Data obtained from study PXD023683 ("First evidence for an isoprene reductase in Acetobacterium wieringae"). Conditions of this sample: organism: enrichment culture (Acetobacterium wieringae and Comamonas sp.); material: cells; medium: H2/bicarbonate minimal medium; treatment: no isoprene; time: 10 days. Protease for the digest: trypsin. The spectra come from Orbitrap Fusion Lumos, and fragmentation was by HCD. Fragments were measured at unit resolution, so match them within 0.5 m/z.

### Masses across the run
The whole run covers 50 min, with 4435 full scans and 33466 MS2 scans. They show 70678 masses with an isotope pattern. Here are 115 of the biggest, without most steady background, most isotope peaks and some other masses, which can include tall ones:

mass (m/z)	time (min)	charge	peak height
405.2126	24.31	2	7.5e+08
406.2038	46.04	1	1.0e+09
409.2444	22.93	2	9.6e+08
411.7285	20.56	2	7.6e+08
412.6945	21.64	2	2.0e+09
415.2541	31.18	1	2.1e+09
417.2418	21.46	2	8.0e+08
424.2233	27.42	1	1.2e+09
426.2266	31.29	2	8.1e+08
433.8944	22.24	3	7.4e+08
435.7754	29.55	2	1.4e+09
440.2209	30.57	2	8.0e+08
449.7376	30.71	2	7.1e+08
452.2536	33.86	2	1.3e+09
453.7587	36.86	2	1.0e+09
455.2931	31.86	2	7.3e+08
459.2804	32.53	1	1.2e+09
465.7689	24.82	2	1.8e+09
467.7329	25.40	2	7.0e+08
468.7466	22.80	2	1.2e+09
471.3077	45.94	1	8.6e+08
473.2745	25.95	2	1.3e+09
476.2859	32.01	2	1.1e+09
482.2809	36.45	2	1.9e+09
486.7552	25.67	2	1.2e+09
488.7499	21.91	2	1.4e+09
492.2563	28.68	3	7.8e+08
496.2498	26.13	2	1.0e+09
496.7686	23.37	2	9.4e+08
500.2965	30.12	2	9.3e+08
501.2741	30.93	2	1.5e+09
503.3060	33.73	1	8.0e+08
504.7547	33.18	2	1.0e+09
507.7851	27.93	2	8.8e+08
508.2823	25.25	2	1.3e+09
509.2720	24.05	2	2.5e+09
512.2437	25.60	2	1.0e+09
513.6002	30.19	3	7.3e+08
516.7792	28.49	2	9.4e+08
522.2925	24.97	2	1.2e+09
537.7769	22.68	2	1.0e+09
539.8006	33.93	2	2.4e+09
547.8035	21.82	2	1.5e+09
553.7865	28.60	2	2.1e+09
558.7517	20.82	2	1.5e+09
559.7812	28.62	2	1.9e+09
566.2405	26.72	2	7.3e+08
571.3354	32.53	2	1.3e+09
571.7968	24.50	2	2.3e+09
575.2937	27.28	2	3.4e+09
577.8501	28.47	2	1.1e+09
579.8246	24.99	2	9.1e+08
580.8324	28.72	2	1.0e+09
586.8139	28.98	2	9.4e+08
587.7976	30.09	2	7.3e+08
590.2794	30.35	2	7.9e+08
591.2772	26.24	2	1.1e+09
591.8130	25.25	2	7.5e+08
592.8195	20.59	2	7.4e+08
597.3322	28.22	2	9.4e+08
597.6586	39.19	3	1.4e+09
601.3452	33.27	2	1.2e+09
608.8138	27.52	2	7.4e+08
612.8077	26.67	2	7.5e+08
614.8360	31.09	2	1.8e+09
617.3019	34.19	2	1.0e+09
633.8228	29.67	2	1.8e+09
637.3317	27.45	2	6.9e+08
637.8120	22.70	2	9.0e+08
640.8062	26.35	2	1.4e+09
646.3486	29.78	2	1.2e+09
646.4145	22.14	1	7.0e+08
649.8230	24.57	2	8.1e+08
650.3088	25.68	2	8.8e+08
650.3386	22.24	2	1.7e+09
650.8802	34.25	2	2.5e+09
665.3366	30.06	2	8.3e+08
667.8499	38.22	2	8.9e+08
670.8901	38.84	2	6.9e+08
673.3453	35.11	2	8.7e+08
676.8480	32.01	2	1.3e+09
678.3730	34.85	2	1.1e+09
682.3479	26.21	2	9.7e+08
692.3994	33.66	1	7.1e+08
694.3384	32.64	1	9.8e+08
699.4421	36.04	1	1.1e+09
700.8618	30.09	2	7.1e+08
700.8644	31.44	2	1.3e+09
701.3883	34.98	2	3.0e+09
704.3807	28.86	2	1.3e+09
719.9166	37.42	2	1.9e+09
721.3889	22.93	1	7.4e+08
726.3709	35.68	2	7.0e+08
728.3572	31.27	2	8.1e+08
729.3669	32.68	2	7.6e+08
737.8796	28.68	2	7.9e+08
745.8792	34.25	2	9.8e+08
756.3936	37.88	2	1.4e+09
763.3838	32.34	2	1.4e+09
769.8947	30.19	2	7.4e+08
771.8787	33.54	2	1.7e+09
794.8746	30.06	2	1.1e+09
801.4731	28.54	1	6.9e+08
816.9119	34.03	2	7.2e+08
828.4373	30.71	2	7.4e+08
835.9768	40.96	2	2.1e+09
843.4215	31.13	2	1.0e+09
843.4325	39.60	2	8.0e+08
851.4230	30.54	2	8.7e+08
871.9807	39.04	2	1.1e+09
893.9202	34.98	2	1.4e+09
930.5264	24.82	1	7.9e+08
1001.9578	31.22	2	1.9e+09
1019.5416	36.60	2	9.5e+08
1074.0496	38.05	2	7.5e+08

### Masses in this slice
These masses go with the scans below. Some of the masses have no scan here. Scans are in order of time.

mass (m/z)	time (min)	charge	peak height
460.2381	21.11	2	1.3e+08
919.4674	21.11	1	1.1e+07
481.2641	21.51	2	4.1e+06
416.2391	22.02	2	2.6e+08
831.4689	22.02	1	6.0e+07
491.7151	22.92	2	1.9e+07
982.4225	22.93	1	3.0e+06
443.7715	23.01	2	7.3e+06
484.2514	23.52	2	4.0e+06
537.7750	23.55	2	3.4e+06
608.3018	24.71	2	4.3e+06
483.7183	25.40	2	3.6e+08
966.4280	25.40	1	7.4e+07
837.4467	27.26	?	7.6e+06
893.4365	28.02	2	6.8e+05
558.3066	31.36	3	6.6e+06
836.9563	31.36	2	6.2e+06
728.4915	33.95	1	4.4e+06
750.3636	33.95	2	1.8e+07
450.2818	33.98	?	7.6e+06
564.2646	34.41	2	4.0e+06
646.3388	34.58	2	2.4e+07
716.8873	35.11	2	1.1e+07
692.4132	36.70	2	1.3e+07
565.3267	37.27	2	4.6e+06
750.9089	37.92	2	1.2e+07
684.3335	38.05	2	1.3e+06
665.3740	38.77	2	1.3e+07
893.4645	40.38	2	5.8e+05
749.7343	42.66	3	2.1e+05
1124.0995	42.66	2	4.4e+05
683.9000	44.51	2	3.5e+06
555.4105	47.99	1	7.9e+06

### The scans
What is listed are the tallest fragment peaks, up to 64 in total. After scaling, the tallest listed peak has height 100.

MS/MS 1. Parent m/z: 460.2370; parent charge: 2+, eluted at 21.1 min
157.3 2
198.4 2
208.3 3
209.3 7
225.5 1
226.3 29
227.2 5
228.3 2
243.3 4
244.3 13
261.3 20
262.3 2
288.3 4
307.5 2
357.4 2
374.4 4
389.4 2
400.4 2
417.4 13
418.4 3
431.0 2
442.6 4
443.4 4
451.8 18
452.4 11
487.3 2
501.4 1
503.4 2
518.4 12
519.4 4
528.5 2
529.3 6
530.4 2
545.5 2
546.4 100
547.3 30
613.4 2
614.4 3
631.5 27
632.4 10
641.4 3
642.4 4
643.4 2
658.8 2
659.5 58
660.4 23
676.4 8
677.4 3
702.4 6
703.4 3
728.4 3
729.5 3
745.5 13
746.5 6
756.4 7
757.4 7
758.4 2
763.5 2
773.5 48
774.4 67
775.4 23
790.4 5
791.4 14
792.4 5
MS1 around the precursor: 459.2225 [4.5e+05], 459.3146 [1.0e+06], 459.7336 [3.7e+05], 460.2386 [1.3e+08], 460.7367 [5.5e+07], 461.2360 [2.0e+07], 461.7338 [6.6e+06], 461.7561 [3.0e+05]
Candidate sequences:
#1 RMEEINK (confidence 0.99)
Annotated peaks:
| m/z | ion |
|---|---|
| 244.3 | y2-NH3 |
| 261.3 | y2 |
| 288.3 | b2 |
| 374.4 | y3 |
| 389.4 | a3 |
| 417.4 | b3 |
| 418.4 | b3 isotope |
| 518.4 | a4 |
| 529.3 | b4-NH3 |
| 530.4 | b4-NH3 isotope |
| 546.4 | b4 |
| 547.3 | b4 isotope |
| 614.4 | y5-H2O |
| 631.5 | a5 |
| 632.4 | y5 |
| 641.4 | b5-H2O |
| 642.4 | b5-NH3 |
| 643.4 | b5-NH3 isotope |
| 659.5 | b5 |
| 660.4 | b5 isotope |
| 745.5 | y6-H2O or a6 |
| 756.4 | b6-NH3 |
| 773.5 | b6 |

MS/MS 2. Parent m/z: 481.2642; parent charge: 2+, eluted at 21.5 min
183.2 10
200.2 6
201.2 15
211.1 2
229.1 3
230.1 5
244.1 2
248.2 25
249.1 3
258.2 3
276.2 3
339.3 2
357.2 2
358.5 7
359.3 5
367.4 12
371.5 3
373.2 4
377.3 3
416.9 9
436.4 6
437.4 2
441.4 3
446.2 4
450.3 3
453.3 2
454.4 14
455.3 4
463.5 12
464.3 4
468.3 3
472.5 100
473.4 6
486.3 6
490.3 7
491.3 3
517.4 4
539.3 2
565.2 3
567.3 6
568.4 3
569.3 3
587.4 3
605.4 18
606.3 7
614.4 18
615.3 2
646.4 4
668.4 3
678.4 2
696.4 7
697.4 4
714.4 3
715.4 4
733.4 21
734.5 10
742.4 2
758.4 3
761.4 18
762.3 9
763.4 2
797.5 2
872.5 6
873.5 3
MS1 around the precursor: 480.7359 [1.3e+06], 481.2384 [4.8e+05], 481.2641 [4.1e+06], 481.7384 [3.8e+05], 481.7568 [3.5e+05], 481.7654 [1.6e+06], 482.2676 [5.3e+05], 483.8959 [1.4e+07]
Candidate sequences:
#1 EVKDLETK (confidence 0.99)
Annotated peaks:
| m/z | ion |
|---|---|
| 201.2 | a2 |
| 211.1 | b2-H2O |
| 229.1 | b2 |
| 230.1 | y2-H2O |
| 248.2 | y2 |
| 357.2 | b3 |
| 367.4 | y6++ |
| 377.3 | y3 |
| 416.9 | y7++ |
| 454.4 | b4-H2O |
| 472.5 | p-H2O++ |
| 490.3 | y4 |
| 491.3 | y4 isotope |
| 567.3 | b5-H2O |
| 587.4 | y5-H2O |
| 605.4 | y5 |
| 606.3 | y5 isotope |
| 696.4 | b6-H2O |
| 714.4 | b6 |
| 715.4 | y6-H2O |
| 733.4 | y6 |
| 734.5 | y6 isotope |
| 797.5 | b7-H2O |

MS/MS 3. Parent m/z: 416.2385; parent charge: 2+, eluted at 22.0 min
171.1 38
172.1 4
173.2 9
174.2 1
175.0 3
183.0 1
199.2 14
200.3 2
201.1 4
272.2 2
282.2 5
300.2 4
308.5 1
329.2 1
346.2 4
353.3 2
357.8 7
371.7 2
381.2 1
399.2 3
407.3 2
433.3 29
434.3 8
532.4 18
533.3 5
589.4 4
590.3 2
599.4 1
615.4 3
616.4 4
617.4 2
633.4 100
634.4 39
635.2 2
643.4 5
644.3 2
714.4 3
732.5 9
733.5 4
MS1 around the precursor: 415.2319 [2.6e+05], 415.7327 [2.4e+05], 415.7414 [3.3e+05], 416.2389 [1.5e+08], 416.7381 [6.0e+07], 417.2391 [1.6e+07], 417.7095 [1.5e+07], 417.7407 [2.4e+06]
Candidate sequences:
#1 VVTVSGNR (confidence 0.99)
Annotated peaks:
| m/z | ion |
|---|---|
| 171.1 | a2 |
| 175.0 | y1 |
| 199.2 | b2 |
| 282.2 | b3-H2O |
| 300.2 | b3 |
| 346.2 | y3 |
| 399.2 | b4 |
| 433.3 | y4 |
| 434.3 | y4 isotope |
| 532.4 | y5 |
| 533.3 | y5 isotope |
| 615.4 | y6-H2O |
| 616.4 | y6-NH3 |
| 617.4 | y6-NH3 isotope |
| 633.4 | y6 |
| 634.4 | y6 isotope |
| 714.4 | y7-H2O |
| 732.5 | y7 |
| 733.5 | y7 isotope |

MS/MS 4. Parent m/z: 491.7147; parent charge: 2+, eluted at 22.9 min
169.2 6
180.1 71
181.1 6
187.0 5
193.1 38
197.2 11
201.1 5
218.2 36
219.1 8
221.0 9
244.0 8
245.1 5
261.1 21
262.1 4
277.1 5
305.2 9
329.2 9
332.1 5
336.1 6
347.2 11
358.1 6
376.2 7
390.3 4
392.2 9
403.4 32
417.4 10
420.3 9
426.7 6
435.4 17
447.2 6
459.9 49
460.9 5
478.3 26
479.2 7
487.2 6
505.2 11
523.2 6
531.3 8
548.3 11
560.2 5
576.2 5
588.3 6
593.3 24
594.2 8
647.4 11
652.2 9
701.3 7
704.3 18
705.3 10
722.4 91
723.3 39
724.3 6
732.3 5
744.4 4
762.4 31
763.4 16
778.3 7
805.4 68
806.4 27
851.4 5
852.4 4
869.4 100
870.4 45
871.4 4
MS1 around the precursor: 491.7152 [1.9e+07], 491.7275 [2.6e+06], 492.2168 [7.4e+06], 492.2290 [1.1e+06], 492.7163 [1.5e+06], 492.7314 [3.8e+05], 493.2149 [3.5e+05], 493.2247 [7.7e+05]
Candidate sequences:
#1 IM[+15.9949]EDMEAK (confidence 0.99)
Annotated peaks:
| m/z | ion |
|---|---|
| 201.1 | y2-NH3 |
| 218.2 | y2 |
| 261.1 | b2 |
| 329.2 | y3-H2O |
| 347.2 | y3 |
| 390.3 | b3 |
| 435.4 | y7++ |
| 478.3 | y4 |
| 479.2 | y4 isotope |
| 487.2 | b4-H2O |
| 505.2 | b4 |
| 576.2 | y5-NH3 |
| 593.3 | y5 |
| 594.2 | y5 isotope |
| 704.3 | y6-H2O |
| 722.4 | y6 |
| 723.3 | y6 isotope |
| 851.4 | y7-H2O |
| 869.4 | y7 |
| 870.4 | y7 isotope |

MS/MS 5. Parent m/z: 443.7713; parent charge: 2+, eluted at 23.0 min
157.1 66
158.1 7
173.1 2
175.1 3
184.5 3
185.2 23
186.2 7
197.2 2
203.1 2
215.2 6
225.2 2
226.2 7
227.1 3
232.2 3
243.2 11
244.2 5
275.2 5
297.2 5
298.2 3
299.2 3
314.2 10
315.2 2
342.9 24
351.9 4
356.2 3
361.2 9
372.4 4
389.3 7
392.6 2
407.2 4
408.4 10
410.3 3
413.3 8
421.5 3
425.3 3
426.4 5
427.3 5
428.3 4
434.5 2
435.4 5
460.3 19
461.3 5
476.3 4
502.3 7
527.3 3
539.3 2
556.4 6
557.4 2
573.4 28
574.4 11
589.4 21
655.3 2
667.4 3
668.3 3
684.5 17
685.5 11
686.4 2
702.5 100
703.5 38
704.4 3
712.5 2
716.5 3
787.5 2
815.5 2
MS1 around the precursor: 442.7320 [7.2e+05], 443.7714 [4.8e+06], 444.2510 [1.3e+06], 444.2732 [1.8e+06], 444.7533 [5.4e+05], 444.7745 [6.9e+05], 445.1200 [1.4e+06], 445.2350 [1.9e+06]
Candidate sequences:
#1 AIELANKK (confidence 0.90)
Annotated peaks:
| m/z | ion |
|---|---|
| 157.1 | a2 |
| 185.2 | b2 |
| 275.2 | y2 |
| 314.2 | b3 |
| 342.9 | y6-H2O++ |
| 389.3 | y3 |
| 408.4 | y7++ |
| 427.3 | b4 |
| 460.3 | y4 |
| 461.3 | y4 isotope |
| 556.4 | y5-NH3 |
| 557.4 | y5-NH3 isotope |
| 573.4 | y5 |
| 574.4 | y5 isotope |
| 684.5 | y6-H2O |
| 702.5 | y6 |
| 703.5 | y6 isotope |
| 712.5 | a7 |
| 815.5 | y7 |

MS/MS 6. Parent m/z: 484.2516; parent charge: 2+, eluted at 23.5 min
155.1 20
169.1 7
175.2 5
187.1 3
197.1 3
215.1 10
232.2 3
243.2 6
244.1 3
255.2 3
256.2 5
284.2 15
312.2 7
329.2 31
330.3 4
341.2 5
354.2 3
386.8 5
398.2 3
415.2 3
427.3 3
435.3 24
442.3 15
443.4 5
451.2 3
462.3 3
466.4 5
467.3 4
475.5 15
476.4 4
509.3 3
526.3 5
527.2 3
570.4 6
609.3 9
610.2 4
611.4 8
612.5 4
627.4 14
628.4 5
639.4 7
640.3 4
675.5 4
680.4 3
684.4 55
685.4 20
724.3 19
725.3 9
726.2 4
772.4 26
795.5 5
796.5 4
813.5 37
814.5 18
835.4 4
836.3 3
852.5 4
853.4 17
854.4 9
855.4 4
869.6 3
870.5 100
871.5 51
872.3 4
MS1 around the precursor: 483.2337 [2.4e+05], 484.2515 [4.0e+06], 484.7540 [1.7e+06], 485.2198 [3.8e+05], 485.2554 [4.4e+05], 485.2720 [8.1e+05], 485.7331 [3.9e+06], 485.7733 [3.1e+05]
Candidate sequences:
#1 PGEGGQLPGR (confidence 0.99)
Annotated peaks:
| m/z | ion |
|---|---|
| 155.1 | b2 |
| 175.2 | y1 |
| 215.1 | y2-NH3 |
| 232.2 | y2 |
| 256.2 | a3 |
| 284.2 | b3 |
| 312.2 | y3-NH3 |
| 329.2 | y3 |
| 341.2 | b4 |
| 398.2 | b5 |
| 442.3 | y4 |
| 443.4 | y4 isotope |
| 475.5 | p-H2O++ |
| 509.3 | b6-NH3 |
| 526.3 | b6 |
| 570.4 | y5 |
| 611.4 | a7 |
| 627.4 | y6 |
| 628.4 | y6 isotope |
| 639.4 | b7 |
| 684.4 | y7 |
| 685.4 | y7 isotope |
| 795.5 | y8-H2O |
| 813.5 | y8 |
| 814.5 | y8 isotope |
| 852.5 | y9-H2O |
| 853.4 | y9-NH3 |
| 854.4 | y9-NH3 isotope |
| 870.5 | y9 |
| 871.5 | y9 isotope |

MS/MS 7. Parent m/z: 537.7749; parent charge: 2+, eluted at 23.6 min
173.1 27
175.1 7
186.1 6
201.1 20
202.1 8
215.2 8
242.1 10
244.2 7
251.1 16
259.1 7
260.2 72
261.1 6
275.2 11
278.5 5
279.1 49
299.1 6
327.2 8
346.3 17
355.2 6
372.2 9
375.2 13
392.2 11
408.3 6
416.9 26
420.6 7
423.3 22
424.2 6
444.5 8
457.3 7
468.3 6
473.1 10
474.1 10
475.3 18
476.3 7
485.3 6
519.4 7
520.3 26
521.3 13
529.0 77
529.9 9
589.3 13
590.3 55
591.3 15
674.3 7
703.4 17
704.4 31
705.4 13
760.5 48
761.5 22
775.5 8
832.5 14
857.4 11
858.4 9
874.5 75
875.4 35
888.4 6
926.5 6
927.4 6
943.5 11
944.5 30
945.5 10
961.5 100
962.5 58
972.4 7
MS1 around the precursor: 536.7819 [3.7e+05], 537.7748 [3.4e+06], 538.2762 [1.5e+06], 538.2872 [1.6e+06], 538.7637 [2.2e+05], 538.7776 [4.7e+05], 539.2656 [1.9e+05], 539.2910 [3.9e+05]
Candidate sequences:
#1 ISNGIDEAGAK (confidence 0.99)
Annotated peaks:
| m/z | ion |
|---|---|
| 173.1 | a2 |
| 201.1 | b2 |
| 275.2 | y3 |
| 346.3 | y4 |
| 355.2 | b4-NH3 |
| 372.2 | b4 |
| 468.3 | b5-NH3 |
| 475.3 | y5 |
| 476.3 | y5 isotope |
| 485.3 | b5 |
| 529.0 | p-H2O++ |
| 590.3 | y6 |
| 591.3 | y6 isotope |
| 703.4 | y7 |
| 760.5 | y8 |
| 761.5 | y8 isotope |
| 857.4 | b9 |
| 874.5 | y9 |
| 875.4 | y9 isotope |
| 943.5 | y10-H2O |
| 961.5 | y10 |
| 962.5 | y10 isotope |

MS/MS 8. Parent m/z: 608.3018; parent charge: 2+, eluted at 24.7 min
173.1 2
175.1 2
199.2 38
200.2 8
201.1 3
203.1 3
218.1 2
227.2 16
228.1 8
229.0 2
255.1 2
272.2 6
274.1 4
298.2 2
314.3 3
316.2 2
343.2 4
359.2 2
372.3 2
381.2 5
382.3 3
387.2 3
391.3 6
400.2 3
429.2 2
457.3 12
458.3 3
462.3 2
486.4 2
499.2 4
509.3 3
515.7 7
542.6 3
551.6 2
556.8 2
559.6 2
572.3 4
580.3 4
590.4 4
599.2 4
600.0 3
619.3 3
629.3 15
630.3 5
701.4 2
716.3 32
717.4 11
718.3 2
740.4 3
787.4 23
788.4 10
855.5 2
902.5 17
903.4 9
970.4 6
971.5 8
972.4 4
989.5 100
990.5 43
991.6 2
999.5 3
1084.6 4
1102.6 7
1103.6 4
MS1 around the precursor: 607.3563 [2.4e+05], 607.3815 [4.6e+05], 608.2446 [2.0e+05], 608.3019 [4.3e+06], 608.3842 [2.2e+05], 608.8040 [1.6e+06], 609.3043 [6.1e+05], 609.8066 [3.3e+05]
Candidate sequences:
#1 LLSDASGDNAPR (confidence 0.99)
Annotated peaks:
| m/z | ion |
|---|---|
| 175.1 | y1 |
| 199.2 | a2 |
| 227.2 | b2 |
| 255.1 | y2-NH3 |
| 272.2 | y2 |
| 314.3 | b3 |
| 343.2 | y3 |
| 429.2 | b4 |
| 457.3 | y4 |
| 458.3 | y4 isotope |
| 572.3 | y5 |
| 629.3 | y6 |
| 630.3 | y6 isotope |
| 716.3 | y7 |
| 717.4 | y7 isotope |
| 787.4 | y8 |
| 788.4 | y8 isotope |
| 855.5 | b9-H2O |
| 902.5 | y9 |
| 903.4 | y9 isotope |
| 971.5 | y10-H2O |
| 989.5 | y10 |
| 990.5 | y10 isotope |
| 1084.6 | y11-H2O |
| 1102.6 | y11 |
| 1103.6 | y11 isotope |

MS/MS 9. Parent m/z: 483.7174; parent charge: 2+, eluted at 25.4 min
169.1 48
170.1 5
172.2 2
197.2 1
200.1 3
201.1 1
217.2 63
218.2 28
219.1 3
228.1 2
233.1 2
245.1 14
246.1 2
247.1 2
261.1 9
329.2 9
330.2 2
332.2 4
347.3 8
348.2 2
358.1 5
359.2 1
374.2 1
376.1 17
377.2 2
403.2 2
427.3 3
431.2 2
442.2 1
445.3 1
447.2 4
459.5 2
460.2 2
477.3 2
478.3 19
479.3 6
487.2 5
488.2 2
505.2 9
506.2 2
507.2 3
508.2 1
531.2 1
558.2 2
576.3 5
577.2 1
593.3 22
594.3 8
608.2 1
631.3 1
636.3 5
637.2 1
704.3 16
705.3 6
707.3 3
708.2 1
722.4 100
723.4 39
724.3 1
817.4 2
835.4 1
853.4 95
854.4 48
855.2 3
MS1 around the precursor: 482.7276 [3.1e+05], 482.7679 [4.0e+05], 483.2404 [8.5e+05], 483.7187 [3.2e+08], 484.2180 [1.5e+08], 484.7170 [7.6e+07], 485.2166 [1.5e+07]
Compared with scan 4, this peptide measures about 15.99 Da lighter. Recurring here: scan 4's y2, y3, y4, y5 and y6. Moved by the same mass, divided by the ion's charge: that scan's b2 to 245.1, y7 to 853.4, y7++ to 427.3.
Candidate sequences:
#1 IMEDMEAK (confidence 0.99)
Annotated peaks:
| m/z | ion |
|---|---|
| 200.1 | y2-H2O |
| 217.2 | a2 |
| 218.2 | y2 |
| 228.1 | b2-NH3 |
| 245.1 | b2 |
| 329.2 | y3-H2O |
| 347.3 | y3 |
| 427.3 | y7++ |
| 460.2 | y4-H2O |
| 478.3 | y4 |
| 479.3 | y4 isotope |
| 576.3 | y5-NH3 |
| 577.2 | y5-NH3 isotope |
| 593.3 | y5 |
| 594.3 | y5 isotope |
| 704.3 | y6-H2O |
| 722.4 | y6 |
| 723.4 | y6 isotope |
| 853.4 | y7 |
| 854.4 | y7 isotope |

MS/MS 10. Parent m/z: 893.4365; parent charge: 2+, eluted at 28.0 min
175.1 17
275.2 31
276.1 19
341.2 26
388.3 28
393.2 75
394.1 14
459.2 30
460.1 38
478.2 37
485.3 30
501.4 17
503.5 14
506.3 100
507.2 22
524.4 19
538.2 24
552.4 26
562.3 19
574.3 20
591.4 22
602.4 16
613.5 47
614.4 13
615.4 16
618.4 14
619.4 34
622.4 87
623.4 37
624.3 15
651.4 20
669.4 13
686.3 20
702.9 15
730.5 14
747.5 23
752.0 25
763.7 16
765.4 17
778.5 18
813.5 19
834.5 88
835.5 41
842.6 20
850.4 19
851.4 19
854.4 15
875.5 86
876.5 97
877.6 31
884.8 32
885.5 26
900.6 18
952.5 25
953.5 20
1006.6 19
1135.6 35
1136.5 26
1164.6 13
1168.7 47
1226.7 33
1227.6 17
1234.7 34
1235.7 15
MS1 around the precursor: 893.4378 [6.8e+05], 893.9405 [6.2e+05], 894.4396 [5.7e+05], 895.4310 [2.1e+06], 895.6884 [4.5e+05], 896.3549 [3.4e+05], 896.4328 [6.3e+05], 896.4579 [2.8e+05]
Candidate sequences:
#1 LGIMHVEGDPDHPVNR (confidence 0.99)
Annotated peaks:
| m/z | ion |
|---|---|
| 175.1 | y1 |
| 388.3 | y3 |
| 485.3 | y4 |
| 524.4 | a5 |
| 552.4 | b5 |
| 622.4 | y5 |
| 623.4 | y5 isotope |
| 651.4 | b6 |
| 752.0 | y13++ |
| 834.5 | y7 |
| 835.5 | y7 isotope |
| 884.8 | p-H2O++ |
| 952.5 | b9 |
| 1006.6 | y9 |
| 1135.6 | y10 |
| 1136.5 | y10 isotope |
| 1164.6 | b11 |
| 1234.7 | y11 |
| 1235.7 | y11 isotope |

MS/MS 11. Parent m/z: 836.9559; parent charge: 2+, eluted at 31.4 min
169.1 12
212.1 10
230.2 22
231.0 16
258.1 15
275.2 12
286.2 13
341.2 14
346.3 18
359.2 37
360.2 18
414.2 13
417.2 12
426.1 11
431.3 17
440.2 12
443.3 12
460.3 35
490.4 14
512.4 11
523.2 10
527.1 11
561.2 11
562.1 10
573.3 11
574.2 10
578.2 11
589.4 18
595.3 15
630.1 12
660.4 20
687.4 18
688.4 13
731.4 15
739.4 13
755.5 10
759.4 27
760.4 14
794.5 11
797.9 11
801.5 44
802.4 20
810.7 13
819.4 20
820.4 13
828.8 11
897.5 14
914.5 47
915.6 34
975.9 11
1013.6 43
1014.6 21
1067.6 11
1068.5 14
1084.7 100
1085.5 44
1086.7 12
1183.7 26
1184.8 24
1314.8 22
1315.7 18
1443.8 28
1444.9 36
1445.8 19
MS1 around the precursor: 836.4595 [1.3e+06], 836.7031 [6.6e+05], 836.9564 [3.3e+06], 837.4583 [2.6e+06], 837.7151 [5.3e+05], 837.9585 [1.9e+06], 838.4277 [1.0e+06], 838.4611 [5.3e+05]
Candidate sequences:
#1 TKEMVAVLNNINAQK (confidence 0.99)
Annotated peaks:
| m/z | ion |
|---|---|
| 212.1 | b2-H2O |
| 230.2 | b2 |
| 258.1 | y2-NH3 |
| 275.2 | y2 |
| 341.2 | b3-H2O |
| 346.3 | y3 |
| 359.2 | b3 |
| 443.3 | y4-NH3 |
| 460.3 | y4 |
| 490.4 | b4 |
| 573.3 | y5 |
| 589.4 | b5 |
| 660.4 | b6 |
| 687.4 | y6 |
| 731.4 | a7 |
| 759.4 | b7 |
| 760.4 | b7 isotope |
| 801.5 | y7 |
| 802.4 | y7 isotope |
| 897.5 | y8-NH3 |
| 914.5 | y8 |
| 915.6 | y8 isotope |
| 1013.6 | y9 |
| 1014.6 | y9 isotope |
| 1067.6 | y10-NH3 |
| 1084.7 | y10 |
| 1085.5 | y10 isotope |
| 1183.7 | y11 |
| 1184.8 | y11 isotope |
| 1314.8 | y12 |
| 1315.7 | y12 isotope |
| 1443.8 | y13 |

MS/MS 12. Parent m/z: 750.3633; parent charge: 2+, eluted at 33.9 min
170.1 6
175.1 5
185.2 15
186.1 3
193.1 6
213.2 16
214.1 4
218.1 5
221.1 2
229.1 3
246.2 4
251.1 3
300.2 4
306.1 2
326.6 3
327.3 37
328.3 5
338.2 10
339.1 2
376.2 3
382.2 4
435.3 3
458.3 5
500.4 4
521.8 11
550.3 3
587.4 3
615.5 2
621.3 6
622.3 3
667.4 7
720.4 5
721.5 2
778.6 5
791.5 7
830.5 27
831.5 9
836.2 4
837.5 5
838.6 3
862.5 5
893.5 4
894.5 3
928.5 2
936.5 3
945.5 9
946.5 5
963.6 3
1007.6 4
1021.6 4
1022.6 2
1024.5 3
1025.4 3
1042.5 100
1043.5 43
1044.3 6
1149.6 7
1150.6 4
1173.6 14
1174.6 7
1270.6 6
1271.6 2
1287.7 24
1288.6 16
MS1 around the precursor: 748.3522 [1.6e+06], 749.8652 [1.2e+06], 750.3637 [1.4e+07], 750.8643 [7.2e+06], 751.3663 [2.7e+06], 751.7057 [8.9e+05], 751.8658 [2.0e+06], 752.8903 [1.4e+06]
Candidate sequences:
#1 LVNMPDYSIEYR (confidence 0.99)
Annotated peaks:
| m/z | ion |
|---|---|
| 175.1 | y1 |
| 185.2 | a2 |
| 213.2 | b2 |
| 327.3 | b3 |
| 338.2 | y2 |
| 458.3 | b4 |
| 521.8 | y8++ |
| 587.4 | y9++ |
| 667.4 | y5 |
| 830.5 | y6 |
| 831.5 | y6 isotope |
| 928.5 | y7-NH3 |
| 945.5 | y7 |
| 946.5 | y7 isotope |
| 1024.5 | y8-H2O |
| 1042.5 | y8 |
| 1043.5 | y8 isotope |
| 1173.6 | y9 |
| 1174.6 | y9 isotope |
| 1270.6 | y10-NH3 |
| 1271.6 | y10-NH3 isotope |
| 1287.7 | y10 |
| 1288.6 | y10 isotope |

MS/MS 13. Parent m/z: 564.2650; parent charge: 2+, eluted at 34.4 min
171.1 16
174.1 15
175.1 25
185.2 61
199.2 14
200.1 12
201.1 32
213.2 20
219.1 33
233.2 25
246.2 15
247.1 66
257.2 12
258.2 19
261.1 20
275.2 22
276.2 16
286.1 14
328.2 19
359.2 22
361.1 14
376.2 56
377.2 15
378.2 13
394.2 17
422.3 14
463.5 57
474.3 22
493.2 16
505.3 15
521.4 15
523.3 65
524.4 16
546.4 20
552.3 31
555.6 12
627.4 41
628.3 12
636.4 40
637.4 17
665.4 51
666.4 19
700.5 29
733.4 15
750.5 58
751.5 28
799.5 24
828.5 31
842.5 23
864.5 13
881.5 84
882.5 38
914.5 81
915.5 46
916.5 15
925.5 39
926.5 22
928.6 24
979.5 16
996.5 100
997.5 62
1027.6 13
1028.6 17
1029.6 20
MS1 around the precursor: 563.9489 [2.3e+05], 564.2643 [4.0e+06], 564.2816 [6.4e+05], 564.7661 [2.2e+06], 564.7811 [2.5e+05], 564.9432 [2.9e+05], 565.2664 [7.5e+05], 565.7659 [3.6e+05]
Candidate sequences:
#1 MDMNLFTQK (confidence 0.99)
Annotated peaks:
| m/z | ion |
|---|---|
| 219.1 | a2 |
| 247.1 | b2 |
| 257.2 | y2-H2O |
| 258.2 | y2-NH3 |
| 275.2 | y2 |
| 359.2 | y3-NH3 |
| 376.2 | y3 |
| 377.2 | y3 isotope |
| 505.3 | y4-H2O |
| 523.3 | y4 |
| 524.4 | y4 isotope |
| 636.4 | y5 |
| 637.4 | y5 isotope |
| 733.4 | y6-NH3 |
| 750.5 | y6 |
| 751.5 | y6 isotope |
| 864.5 | y7-NH3 |
| 881.5 | y7 |
| 882.5 | y7 isotope |
| 979.5 | y8-NH3 |
| 996.5 | y8 |
| 997.5 | y8 isotope |

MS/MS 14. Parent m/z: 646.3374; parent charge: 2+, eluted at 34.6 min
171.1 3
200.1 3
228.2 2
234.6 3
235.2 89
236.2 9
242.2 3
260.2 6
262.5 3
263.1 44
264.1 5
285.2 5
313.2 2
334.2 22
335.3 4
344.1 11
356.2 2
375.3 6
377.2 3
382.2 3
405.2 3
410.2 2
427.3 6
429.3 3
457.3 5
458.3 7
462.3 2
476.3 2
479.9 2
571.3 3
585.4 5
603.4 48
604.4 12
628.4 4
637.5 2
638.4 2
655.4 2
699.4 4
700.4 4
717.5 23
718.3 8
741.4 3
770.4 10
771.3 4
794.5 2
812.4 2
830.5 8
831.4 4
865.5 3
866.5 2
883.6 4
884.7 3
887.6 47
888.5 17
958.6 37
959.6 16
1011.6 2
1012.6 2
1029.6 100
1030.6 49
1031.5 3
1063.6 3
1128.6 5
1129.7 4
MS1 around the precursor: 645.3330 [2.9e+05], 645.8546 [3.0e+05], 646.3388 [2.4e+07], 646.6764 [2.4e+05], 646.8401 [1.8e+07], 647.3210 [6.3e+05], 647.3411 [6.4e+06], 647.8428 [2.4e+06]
Candidate sequences:
#1 YVAAGLNPMDLK (confidence 0.99)
Annotated peaks:
| m/z | ion |
|---|---|
| 235.2 | a2 |
| 242.2 | y2-H2O |
| 260.2 | y2 |
| 263.1 | b2 |
| 334.2 | b3 |
| 375.3 | y3 |
| 377.2 | a4 |
| 405.2 | b4 |
| 462.3 | b5 |
| 585.4 | y5-H2O |
| 603.4 | y5 |
| 604.4 | y5 isotope |
| 699.4 | y6-H2O |
| 700.4 | y6-NH3 |
| 717.5 | y6 |
| 718.3 | y6 isotope |
| 812.4 | y7-H2O |
| 830.5 | y7 |
| 831.4 | y7 isotope |
| 887.6 | y8 |
| 888.5 | y8 isotope |
| 958.6 | y9 |
| 959.6 | y9 isotope |
| 1011.6 | y10-H2O |
| 1029.6 | y10 |
| 1030.6 | y10 isotope |

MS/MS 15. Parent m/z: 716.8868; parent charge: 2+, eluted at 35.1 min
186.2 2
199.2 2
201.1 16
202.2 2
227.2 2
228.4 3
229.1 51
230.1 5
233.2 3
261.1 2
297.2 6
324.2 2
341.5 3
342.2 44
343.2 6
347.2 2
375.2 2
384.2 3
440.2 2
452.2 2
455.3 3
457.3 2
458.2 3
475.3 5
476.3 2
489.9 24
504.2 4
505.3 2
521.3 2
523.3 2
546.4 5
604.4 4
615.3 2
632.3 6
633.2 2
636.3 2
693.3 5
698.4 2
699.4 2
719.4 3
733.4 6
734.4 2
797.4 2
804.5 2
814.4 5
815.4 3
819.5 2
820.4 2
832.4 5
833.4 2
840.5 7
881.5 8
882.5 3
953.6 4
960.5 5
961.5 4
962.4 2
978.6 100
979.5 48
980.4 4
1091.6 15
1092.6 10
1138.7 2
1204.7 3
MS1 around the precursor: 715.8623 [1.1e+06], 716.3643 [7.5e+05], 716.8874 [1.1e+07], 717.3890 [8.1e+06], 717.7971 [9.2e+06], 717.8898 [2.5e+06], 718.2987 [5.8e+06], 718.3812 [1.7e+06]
Candidate sequences:
#1 DLLLPYNEQTVK (confidence 0.99)
Annotated peaks:
| m/z | ion |
|---|---|
| 201.1 | a2 |
| 229.1 | b2 |
| 324.2 | b3-H2O |
| 342.2 | b3 |
| 455.3 | b4 |
| 458.2 | y4-NH3 |
| 475.3 | y4 |
| 476.3 | y4 isotope |
| 489.9 | y8++ |
| 546.4 | y9++ |
| 604.4 | y5 |
| 881.5 | y7 |
| 882.5 | y7 isotope |
| 960.5 | y8-H2O |
| 978.6 | y8 |
| 979.5 | y8 isotope |
| 1091.6 | y9 |
| 1092.6 | y9 isotope |
| 1204.7 | y10 |

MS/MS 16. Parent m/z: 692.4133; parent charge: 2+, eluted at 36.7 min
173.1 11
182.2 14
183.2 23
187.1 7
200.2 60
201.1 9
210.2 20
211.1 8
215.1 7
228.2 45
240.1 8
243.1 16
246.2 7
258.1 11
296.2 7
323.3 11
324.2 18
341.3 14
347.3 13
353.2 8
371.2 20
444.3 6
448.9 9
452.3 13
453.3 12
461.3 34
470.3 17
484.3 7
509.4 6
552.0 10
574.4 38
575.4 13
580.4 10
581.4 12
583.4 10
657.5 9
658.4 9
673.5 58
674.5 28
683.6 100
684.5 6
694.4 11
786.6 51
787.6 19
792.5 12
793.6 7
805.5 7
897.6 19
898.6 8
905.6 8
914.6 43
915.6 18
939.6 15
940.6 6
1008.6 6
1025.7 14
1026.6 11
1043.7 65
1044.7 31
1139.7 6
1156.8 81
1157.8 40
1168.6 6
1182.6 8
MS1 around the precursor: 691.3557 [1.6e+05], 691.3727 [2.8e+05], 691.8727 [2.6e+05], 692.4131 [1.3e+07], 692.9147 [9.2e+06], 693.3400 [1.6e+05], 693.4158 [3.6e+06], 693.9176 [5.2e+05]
Candidate sequences:
#1 QVIEQIVINTVK (confidence 0.99)
Annotated peaks:
| m/z | ion |
|---|---|
| 200.2 | a2 |
| 210.2 | b2-H2O |
| 228.2 | b2 |
| 246.2 | y2 |
| 323.3 | b3-H2O |
| 324.2 | b3-NH3 |
| 341.3 | b3 |
| 347.3 | y3 |
| 444.3 | y4-NH3 |
| 452.3 | b4-H2O |
| 461.3 | y4 |
| 470.3 | b4 |
| 574.4 | y5 |
| 575.4 | y5 isotope |
| 580.4 | b5-H2O |
| 581.4 | b5-NH3 |
| 673.5 | y6 |
| 674.5 | y6 isotope |
| 683.6 | p-H2O++ |
| 694.4 | b6-NH3 |
| 786.6 | y7 |
| 787.6 | y7 isotope |
| 792.5 | b7-H2O |
| 897.6 | y8-NH3 |
| 898.6 | y8-NH3 isotope |
| 905.6 | b8-H2O |
| 914.6 | y8 |
| 915.6 | y8 isotope |
| 1025.7 | y9-H2O |
| 1043.7 | y9 |
| 1044.7 | y9 isotope |
| 1139.7 | y10-NH3 |
| 1156.8 | y10 |
| 1157.8 | y10 isotope |

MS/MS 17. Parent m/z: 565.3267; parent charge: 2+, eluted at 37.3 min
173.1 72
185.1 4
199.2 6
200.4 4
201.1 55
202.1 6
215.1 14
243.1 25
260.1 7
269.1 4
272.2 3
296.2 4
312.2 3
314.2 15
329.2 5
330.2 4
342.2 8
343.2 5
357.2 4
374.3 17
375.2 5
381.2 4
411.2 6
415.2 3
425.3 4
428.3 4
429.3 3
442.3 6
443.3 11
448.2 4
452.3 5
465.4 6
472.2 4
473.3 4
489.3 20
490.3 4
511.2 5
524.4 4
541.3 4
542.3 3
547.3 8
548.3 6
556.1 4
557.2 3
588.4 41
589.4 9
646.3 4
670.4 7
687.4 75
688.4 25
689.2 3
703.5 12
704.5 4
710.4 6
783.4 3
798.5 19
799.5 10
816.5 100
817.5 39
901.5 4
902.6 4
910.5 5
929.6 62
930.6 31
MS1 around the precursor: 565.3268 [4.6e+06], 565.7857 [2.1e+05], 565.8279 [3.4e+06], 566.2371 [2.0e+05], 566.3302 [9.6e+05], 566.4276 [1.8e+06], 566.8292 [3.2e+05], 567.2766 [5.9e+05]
Candidate sequences:
#1 SLIEVVDNLK (confidence 0.99)
Annotated peaks:
| m/z | ion |
|---|---|
| 173.1 | a2 |
| 201.1 | b2 |
| 243.1 | y2-NH3 |
| 260.1 | y2 |
| 296.2 | b3-H2O |
| 314.2 | b3 |
| 357.2 | y3-NH3 |
| 374.3 | y3 |
| 375.2 | y3 isotope |
| 415.2 | a4 |
| 425.3 | b4-H2O |
| 443.3 | b4 |
| 472.2 | y4-NH3 |
| 489.3 | y4 |
| 490.3 | y4 isotope |
| 524.4 | b5-H2O |
| 588.4 | y5 |
| 589.4 | y5 isotope |
| 670.4 | y6-NH3 |
| 687.4 | y6 |
| 688.4 | y6 isotope |
| 798.5 | y7-H2O |
| 799.5 | y7-H2O isotope |
| 816.5 | y7 |
| 817.5 | y7 isotope |
| 929.6 | y8 |
| 930.6 | y8 isotope |

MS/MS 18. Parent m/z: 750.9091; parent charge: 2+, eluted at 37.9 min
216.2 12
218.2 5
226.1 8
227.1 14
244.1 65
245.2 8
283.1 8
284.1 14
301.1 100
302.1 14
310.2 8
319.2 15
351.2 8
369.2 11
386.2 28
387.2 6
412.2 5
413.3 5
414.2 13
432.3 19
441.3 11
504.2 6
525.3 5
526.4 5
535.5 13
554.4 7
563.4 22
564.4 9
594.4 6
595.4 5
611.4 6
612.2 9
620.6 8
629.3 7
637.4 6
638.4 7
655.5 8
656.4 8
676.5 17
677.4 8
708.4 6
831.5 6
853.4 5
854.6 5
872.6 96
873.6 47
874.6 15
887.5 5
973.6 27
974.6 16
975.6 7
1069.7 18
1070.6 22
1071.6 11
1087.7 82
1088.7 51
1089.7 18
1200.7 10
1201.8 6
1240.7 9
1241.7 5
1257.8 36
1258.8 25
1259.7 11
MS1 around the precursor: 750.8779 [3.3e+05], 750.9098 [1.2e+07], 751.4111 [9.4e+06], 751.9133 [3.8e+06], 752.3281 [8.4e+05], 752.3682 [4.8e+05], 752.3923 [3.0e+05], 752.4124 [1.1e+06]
Candidate sequences:
#1 DQGINTPVLMLTAK (confidence 0.99)
Annotated peaks:
| m/z | ion |
|---|---|
| 216.2 | a2 |
| 218.2 | y2 |
| 226.1 | b2-H2O |
| 227.1 | b2-NH3 |
| 244.1 | b2 |
| 283.1 | b3-H2O |
| 284.1 | b3-NH3 |
| 301.1 | b3 |
| 319.2 | y3 |
| 386.2 | a4 |
| 414.2 | b4 |
| 432.3 | y4 |
| 535.5 | y10-H2O++ |
| 563.4 | y5 |
| 564.4 | y5 isotope |
| 611.4 | b6-H2O |
| 612.2 | b6-NH3 |
| 620.6 | y12-H2O++ |
| 629.3 | b6 |
| 676.5 | y6 |
| 677.4 | y6 isotope |
| 708.4 | b7-H2O |
| 854.6 | y8-H2O |
| 872.6 | y8 |
| 873.6 | y8 isotope |
| 973.6 | y9 |
| 974.6 | y9 isotope |
| 1069.7 | y10-H2O or b10 |
| 1070.6 | y10-NH3 |
| 1071.6 | y10-NH3 isotope |
| 1087.7 | y10 |
| 1088.7 | y10 isotope |
| 1200.7 | y11 |
| 1201.8 | y11 isotope |
| 1240.7 | y12-NH3 |
| 1241.7 | y12-NH3 isotope |
| 1257.8 | y12 |
| 1258.8 | y12 isotope |

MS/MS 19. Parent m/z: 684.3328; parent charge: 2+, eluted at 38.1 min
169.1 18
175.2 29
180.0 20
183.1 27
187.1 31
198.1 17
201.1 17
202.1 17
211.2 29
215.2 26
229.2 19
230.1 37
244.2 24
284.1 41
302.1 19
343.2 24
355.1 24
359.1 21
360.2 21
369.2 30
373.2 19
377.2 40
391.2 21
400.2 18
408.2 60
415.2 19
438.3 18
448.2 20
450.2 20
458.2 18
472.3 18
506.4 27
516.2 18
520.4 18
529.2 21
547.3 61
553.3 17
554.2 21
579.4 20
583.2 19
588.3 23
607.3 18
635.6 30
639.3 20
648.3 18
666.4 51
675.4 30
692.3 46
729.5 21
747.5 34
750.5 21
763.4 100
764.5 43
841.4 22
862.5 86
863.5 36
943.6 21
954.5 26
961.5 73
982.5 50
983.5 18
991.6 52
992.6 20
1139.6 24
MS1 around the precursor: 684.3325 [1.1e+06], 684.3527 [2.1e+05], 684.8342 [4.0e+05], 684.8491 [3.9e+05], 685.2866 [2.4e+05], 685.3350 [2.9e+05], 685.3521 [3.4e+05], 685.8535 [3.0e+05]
Candidate sequences:
#1 NDFEVALEQFR (confidence 0.99)
Annotated peaks:
| m/z | ion |
|---|---|
| 175.2 | y1 |
| 202.1 | a2 |
| 230.1 | b2 |
| 359.1 | b3-H2O |
| 360.2 | b3-NH3 |
| 377.2 | b3 |
| 450.2 | y3 |
| 506.4 | b4 |
| 579.4 | y4 |
| 588.3 | b5-NH3 |
| 692.3 | y5 |
| 763.4 | y6 |
| 764.5 | y6 isotope |
| 862.5 | y7 |
| 863.5 | y7 isotope |
| 991.6 | y8 |
| 992.6 | y8 isotope |

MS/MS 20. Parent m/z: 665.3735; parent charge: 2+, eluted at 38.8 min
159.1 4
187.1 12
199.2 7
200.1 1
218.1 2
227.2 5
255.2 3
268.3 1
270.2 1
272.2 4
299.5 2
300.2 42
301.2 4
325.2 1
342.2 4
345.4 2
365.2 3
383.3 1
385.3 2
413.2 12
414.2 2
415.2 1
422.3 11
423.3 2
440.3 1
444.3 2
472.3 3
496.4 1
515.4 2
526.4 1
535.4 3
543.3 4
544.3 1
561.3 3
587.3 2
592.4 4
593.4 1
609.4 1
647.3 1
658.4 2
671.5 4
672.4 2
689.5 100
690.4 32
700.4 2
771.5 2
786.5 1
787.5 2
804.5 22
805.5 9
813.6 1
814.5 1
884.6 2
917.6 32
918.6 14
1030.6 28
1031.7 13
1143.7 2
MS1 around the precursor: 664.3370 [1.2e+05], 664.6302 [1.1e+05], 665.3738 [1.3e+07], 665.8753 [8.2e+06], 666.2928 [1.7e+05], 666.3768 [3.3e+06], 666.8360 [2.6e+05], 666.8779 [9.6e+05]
Candidate sequences:
#1 DAIILDPGIGFAK (confidence 0.99)
Annotated peaks:
| m/z | ion |
|---|---|
| 159.1 | a2 |
| 187.1 | b2 |
| 272.2 | a3 |
| 300.2 | b3 |
| 365.2 | y3 |
| 385.3 | a4 |
| 413.2 | b4 |
| 414.2 | b4 isotope |
| 422.3 | y4 |
| 423.3 | y4 isotope |
| 535.4 | y5 |
| 592.4 | y6 |
| 593.4 | y6 isotope |
| 671.5 | y7-H2O |
| 689.5 | y7 |
| 690.4 | y7 isotope |
| 804.5 | y8 |
| 805.5 | y8 isotope |
| 917.6 | y9 |
| 918.6 | y9 isotope |
| 1030.6 | y10 |
| 1031.7 | y10 isotope |

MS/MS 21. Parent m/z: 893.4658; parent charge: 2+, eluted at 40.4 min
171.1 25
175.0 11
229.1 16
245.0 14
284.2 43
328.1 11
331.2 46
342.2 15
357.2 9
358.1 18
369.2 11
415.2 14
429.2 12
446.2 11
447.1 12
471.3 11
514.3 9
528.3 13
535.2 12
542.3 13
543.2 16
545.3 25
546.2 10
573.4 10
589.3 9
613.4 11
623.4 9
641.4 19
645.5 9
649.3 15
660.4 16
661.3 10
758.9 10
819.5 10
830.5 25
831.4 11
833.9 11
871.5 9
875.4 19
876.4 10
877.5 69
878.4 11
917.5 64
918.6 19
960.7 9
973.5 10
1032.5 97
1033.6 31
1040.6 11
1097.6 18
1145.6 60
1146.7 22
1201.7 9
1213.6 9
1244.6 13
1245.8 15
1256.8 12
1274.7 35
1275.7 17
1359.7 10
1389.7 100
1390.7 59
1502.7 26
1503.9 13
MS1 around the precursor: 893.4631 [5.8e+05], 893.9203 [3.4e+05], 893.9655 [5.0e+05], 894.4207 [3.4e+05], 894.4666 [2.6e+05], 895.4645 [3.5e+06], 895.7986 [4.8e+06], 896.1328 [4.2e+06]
Candidate sequences:
#1 VALLDEIDSGLDVDGVR (confidence 0.99)
Annotated peaks:
| m/z | ion |
|---|---|
| 171.1 | b2 |
| 175.0 | y1 |
| 284.2 | b3 |
| 331.2 | y3 |
| 369.2 | a4 |
| 429.2 | y4-NH3 |
| 446.2 | y4 |
| 528.3 | y5-NH3 |
| 545.3 | y5 |
| 546.2 | y5 isotope |
| 573.4 | y11++ |
| 613.4 | a6 |
| 623.4 | b6-H2O |
| 641.4 | b6 |
| 660.4 | y6 |
| 830.5 | y8 |
| 831.4 | y8 isotope |
| 917.5 | y9 |
| 918.6 | y9 isotope |
| 1032.5 | y10 |
| 1033.6 | y10 isotope |
| 1145.6 | y11 |
| 1146.7 | y11 isotope |
| 1213.6 | a12 |
| 1274.7 | y12 |
| 1275.7 | y12 isotope |
| 1389.7 | y13 |
| 1390.7 | y13 isotope |
| 1502.7 | y14 |
| 1503.9 | y14 isotope |

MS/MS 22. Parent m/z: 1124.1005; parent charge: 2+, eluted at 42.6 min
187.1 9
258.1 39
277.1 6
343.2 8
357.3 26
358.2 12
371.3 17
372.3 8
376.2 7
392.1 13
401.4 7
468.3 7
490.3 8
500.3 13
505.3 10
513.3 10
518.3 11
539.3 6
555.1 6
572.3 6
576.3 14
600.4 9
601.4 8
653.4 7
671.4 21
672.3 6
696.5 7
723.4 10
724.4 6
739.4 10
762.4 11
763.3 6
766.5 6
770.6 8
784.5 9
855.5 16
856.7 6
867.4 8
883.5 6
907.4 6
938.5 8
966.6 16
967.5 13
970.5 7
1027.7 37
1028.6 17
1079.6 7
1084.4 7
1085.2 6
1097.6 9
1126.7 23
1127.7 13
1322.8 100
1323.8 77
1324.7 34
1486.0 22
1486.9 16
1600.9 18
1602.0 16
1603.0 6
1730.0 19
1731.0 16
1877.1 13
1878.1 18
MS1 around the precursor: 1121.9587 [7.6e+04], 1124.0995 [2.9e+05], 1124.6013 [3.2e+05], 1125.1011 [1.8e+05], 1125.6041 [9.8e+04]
Candidate sequences:
#1 SVALFEDYPVVGDAIASGVPLK (confidence 0.99)
Annotated peaks:
| m/z | ion |
|---|---|
| 187.1 | b2 |
| 258.1 | b3 |
| 343.2 | a4 |
| 357.3 | y3 |
| 371.3 | b4 |
| 490.3 | a5 |
| 500.3 | b5-H2O |
| 505.3 | y11-H2O++ |
| 513.3 | y5 |
| 518.3 | b5 |
| 555.1 | y12-H2O++ |
| 600.4 | y6 |
| 671.4 | y7 |
| 672.3 | y7 isotope |
| 762.4 | b7 |
| 763.3 | b7 isotope |
| 766.5 | y8-H2O |
| 784.5 | y8 |
| 855.5 | y9 |
| 856.7 | y9 isotope |
| 907.4 | b8-H2O |
| 970.5 | y10 |
| 1027.7 | y11 |
| 1028.6 | y11 isotope |
| 1126.7 | y12 |
| 1127.7 | y12 isotope |
| 1322.8 | y14 |
| 1323.8 | y14 isotope |
| 1486.0 | y15 |
| 1486.9 | y15 isotope |
| 1600.9 | y16 |
| 1602.0 | y16 isotope |
| 1730.0 | y17 |
| 1731.0 | y17 isotope |
| 1877.1 | y18 |
| 1878.1 | y18 isotope |

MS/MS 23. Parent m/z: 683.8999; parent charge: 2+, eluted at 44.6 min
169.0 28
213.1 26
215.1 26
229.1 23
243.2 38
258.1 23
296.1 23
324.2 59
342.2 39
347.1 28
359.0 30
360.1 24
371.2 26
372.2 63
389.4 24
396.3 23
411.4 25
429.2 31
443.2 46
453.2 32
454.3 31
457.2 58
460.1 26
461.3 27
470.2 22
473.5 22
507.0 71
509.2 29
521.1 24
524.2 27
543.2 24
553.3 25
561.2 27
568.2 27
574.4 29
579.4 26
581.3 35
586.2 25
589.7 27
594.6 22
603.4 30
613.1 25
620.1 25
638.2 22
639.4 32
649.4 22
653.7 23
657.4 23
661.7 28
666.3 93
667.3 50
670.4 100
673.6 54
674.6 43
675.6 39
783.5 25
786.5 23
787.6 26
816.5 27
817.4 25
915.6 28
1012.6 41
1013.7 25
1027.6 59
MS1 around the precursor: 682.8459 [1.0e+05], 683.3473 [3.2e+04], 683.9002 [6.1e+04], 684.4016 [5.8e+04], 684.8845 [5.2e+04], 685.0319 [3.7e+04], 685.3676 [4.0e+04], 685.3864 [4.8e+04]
Against scan 16, the neutral mass is about 17.03 Da lighter. Recurring here: scan 16's y3, y4, y5, y6 and y7. Moved by the same mass: that scan's b3 to 324.2, b4 to 453.2.
Candidate sequences:
#1 [-17.0265]-QVIEQIVINTVK (confidence 0.99)
Annotated peaks:
| m/z | ion |
|---|---|
| 324.2 | b3 |
| 347.1 | y3 |
| 453.2 | b4 |
| 461.3 | y4 |
| 553.3 | a5 |
| 574.4 | y5 |
| 581.3 | b5 |
| 673.6 | y6 |
| 786.5 | y7 |

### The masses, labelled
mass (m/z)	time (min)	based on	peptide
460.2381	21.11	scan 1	RMEEINK
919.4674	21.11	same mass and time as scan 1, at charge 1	RMEEINK
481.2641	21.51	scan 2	EVKDLETK
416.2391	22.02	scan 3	VVTVSGNR
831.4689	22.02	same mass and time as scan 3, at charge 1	VVTVSGNR
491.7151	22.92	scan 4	IM[+15.9949]EDMEAK
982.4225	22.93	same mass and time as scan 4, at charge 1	IM[+15.9949]EDMEAK
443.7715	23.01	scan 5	AIELANKK
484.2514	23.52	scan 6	PGEGGQLPGR
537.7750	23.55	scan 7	ISNGIDEAGAK
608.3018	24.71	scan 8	LLSDASGDNAPR
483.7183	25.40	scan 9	IMEDMEAK
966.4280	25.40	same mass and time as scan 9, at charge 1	IMEDMEAK
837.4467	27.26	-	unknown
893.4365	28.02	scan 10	LGIMHVEGDPDHPVNR
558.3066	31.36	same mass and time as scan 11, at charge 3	TKEMVAVLNNINAQK
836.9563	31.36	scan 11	TKEMVAVLNNINAQK
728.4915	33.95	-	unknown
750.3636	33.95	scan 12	LVNMPDYSIEYR
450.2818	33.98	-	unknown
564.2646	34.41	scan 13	MDMNLFTQK
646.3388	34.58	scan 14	YVAAGLNPMDLK
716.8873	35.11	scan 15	DLLLPYNEQTVK
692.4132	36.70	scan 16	QVIEQIVINTVK
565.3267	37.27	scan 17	SLIEVVDNLK
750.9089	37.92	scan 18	DQGINTPVLMLTAK
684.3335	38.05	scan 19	NDFEVALEQFR
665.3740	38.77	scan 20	DAIILDPGIGFAK
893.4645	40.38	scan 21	VALLDEIDSGLDVDGVR
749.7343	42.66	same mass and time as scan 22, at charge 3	SVALFEDYPVVGDAIASGVPLK
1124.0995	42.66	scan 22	SVALFEDYPVVGDAIASGVPLK
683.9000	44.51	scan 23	[-17.0265]-QVIEQIVINTVK
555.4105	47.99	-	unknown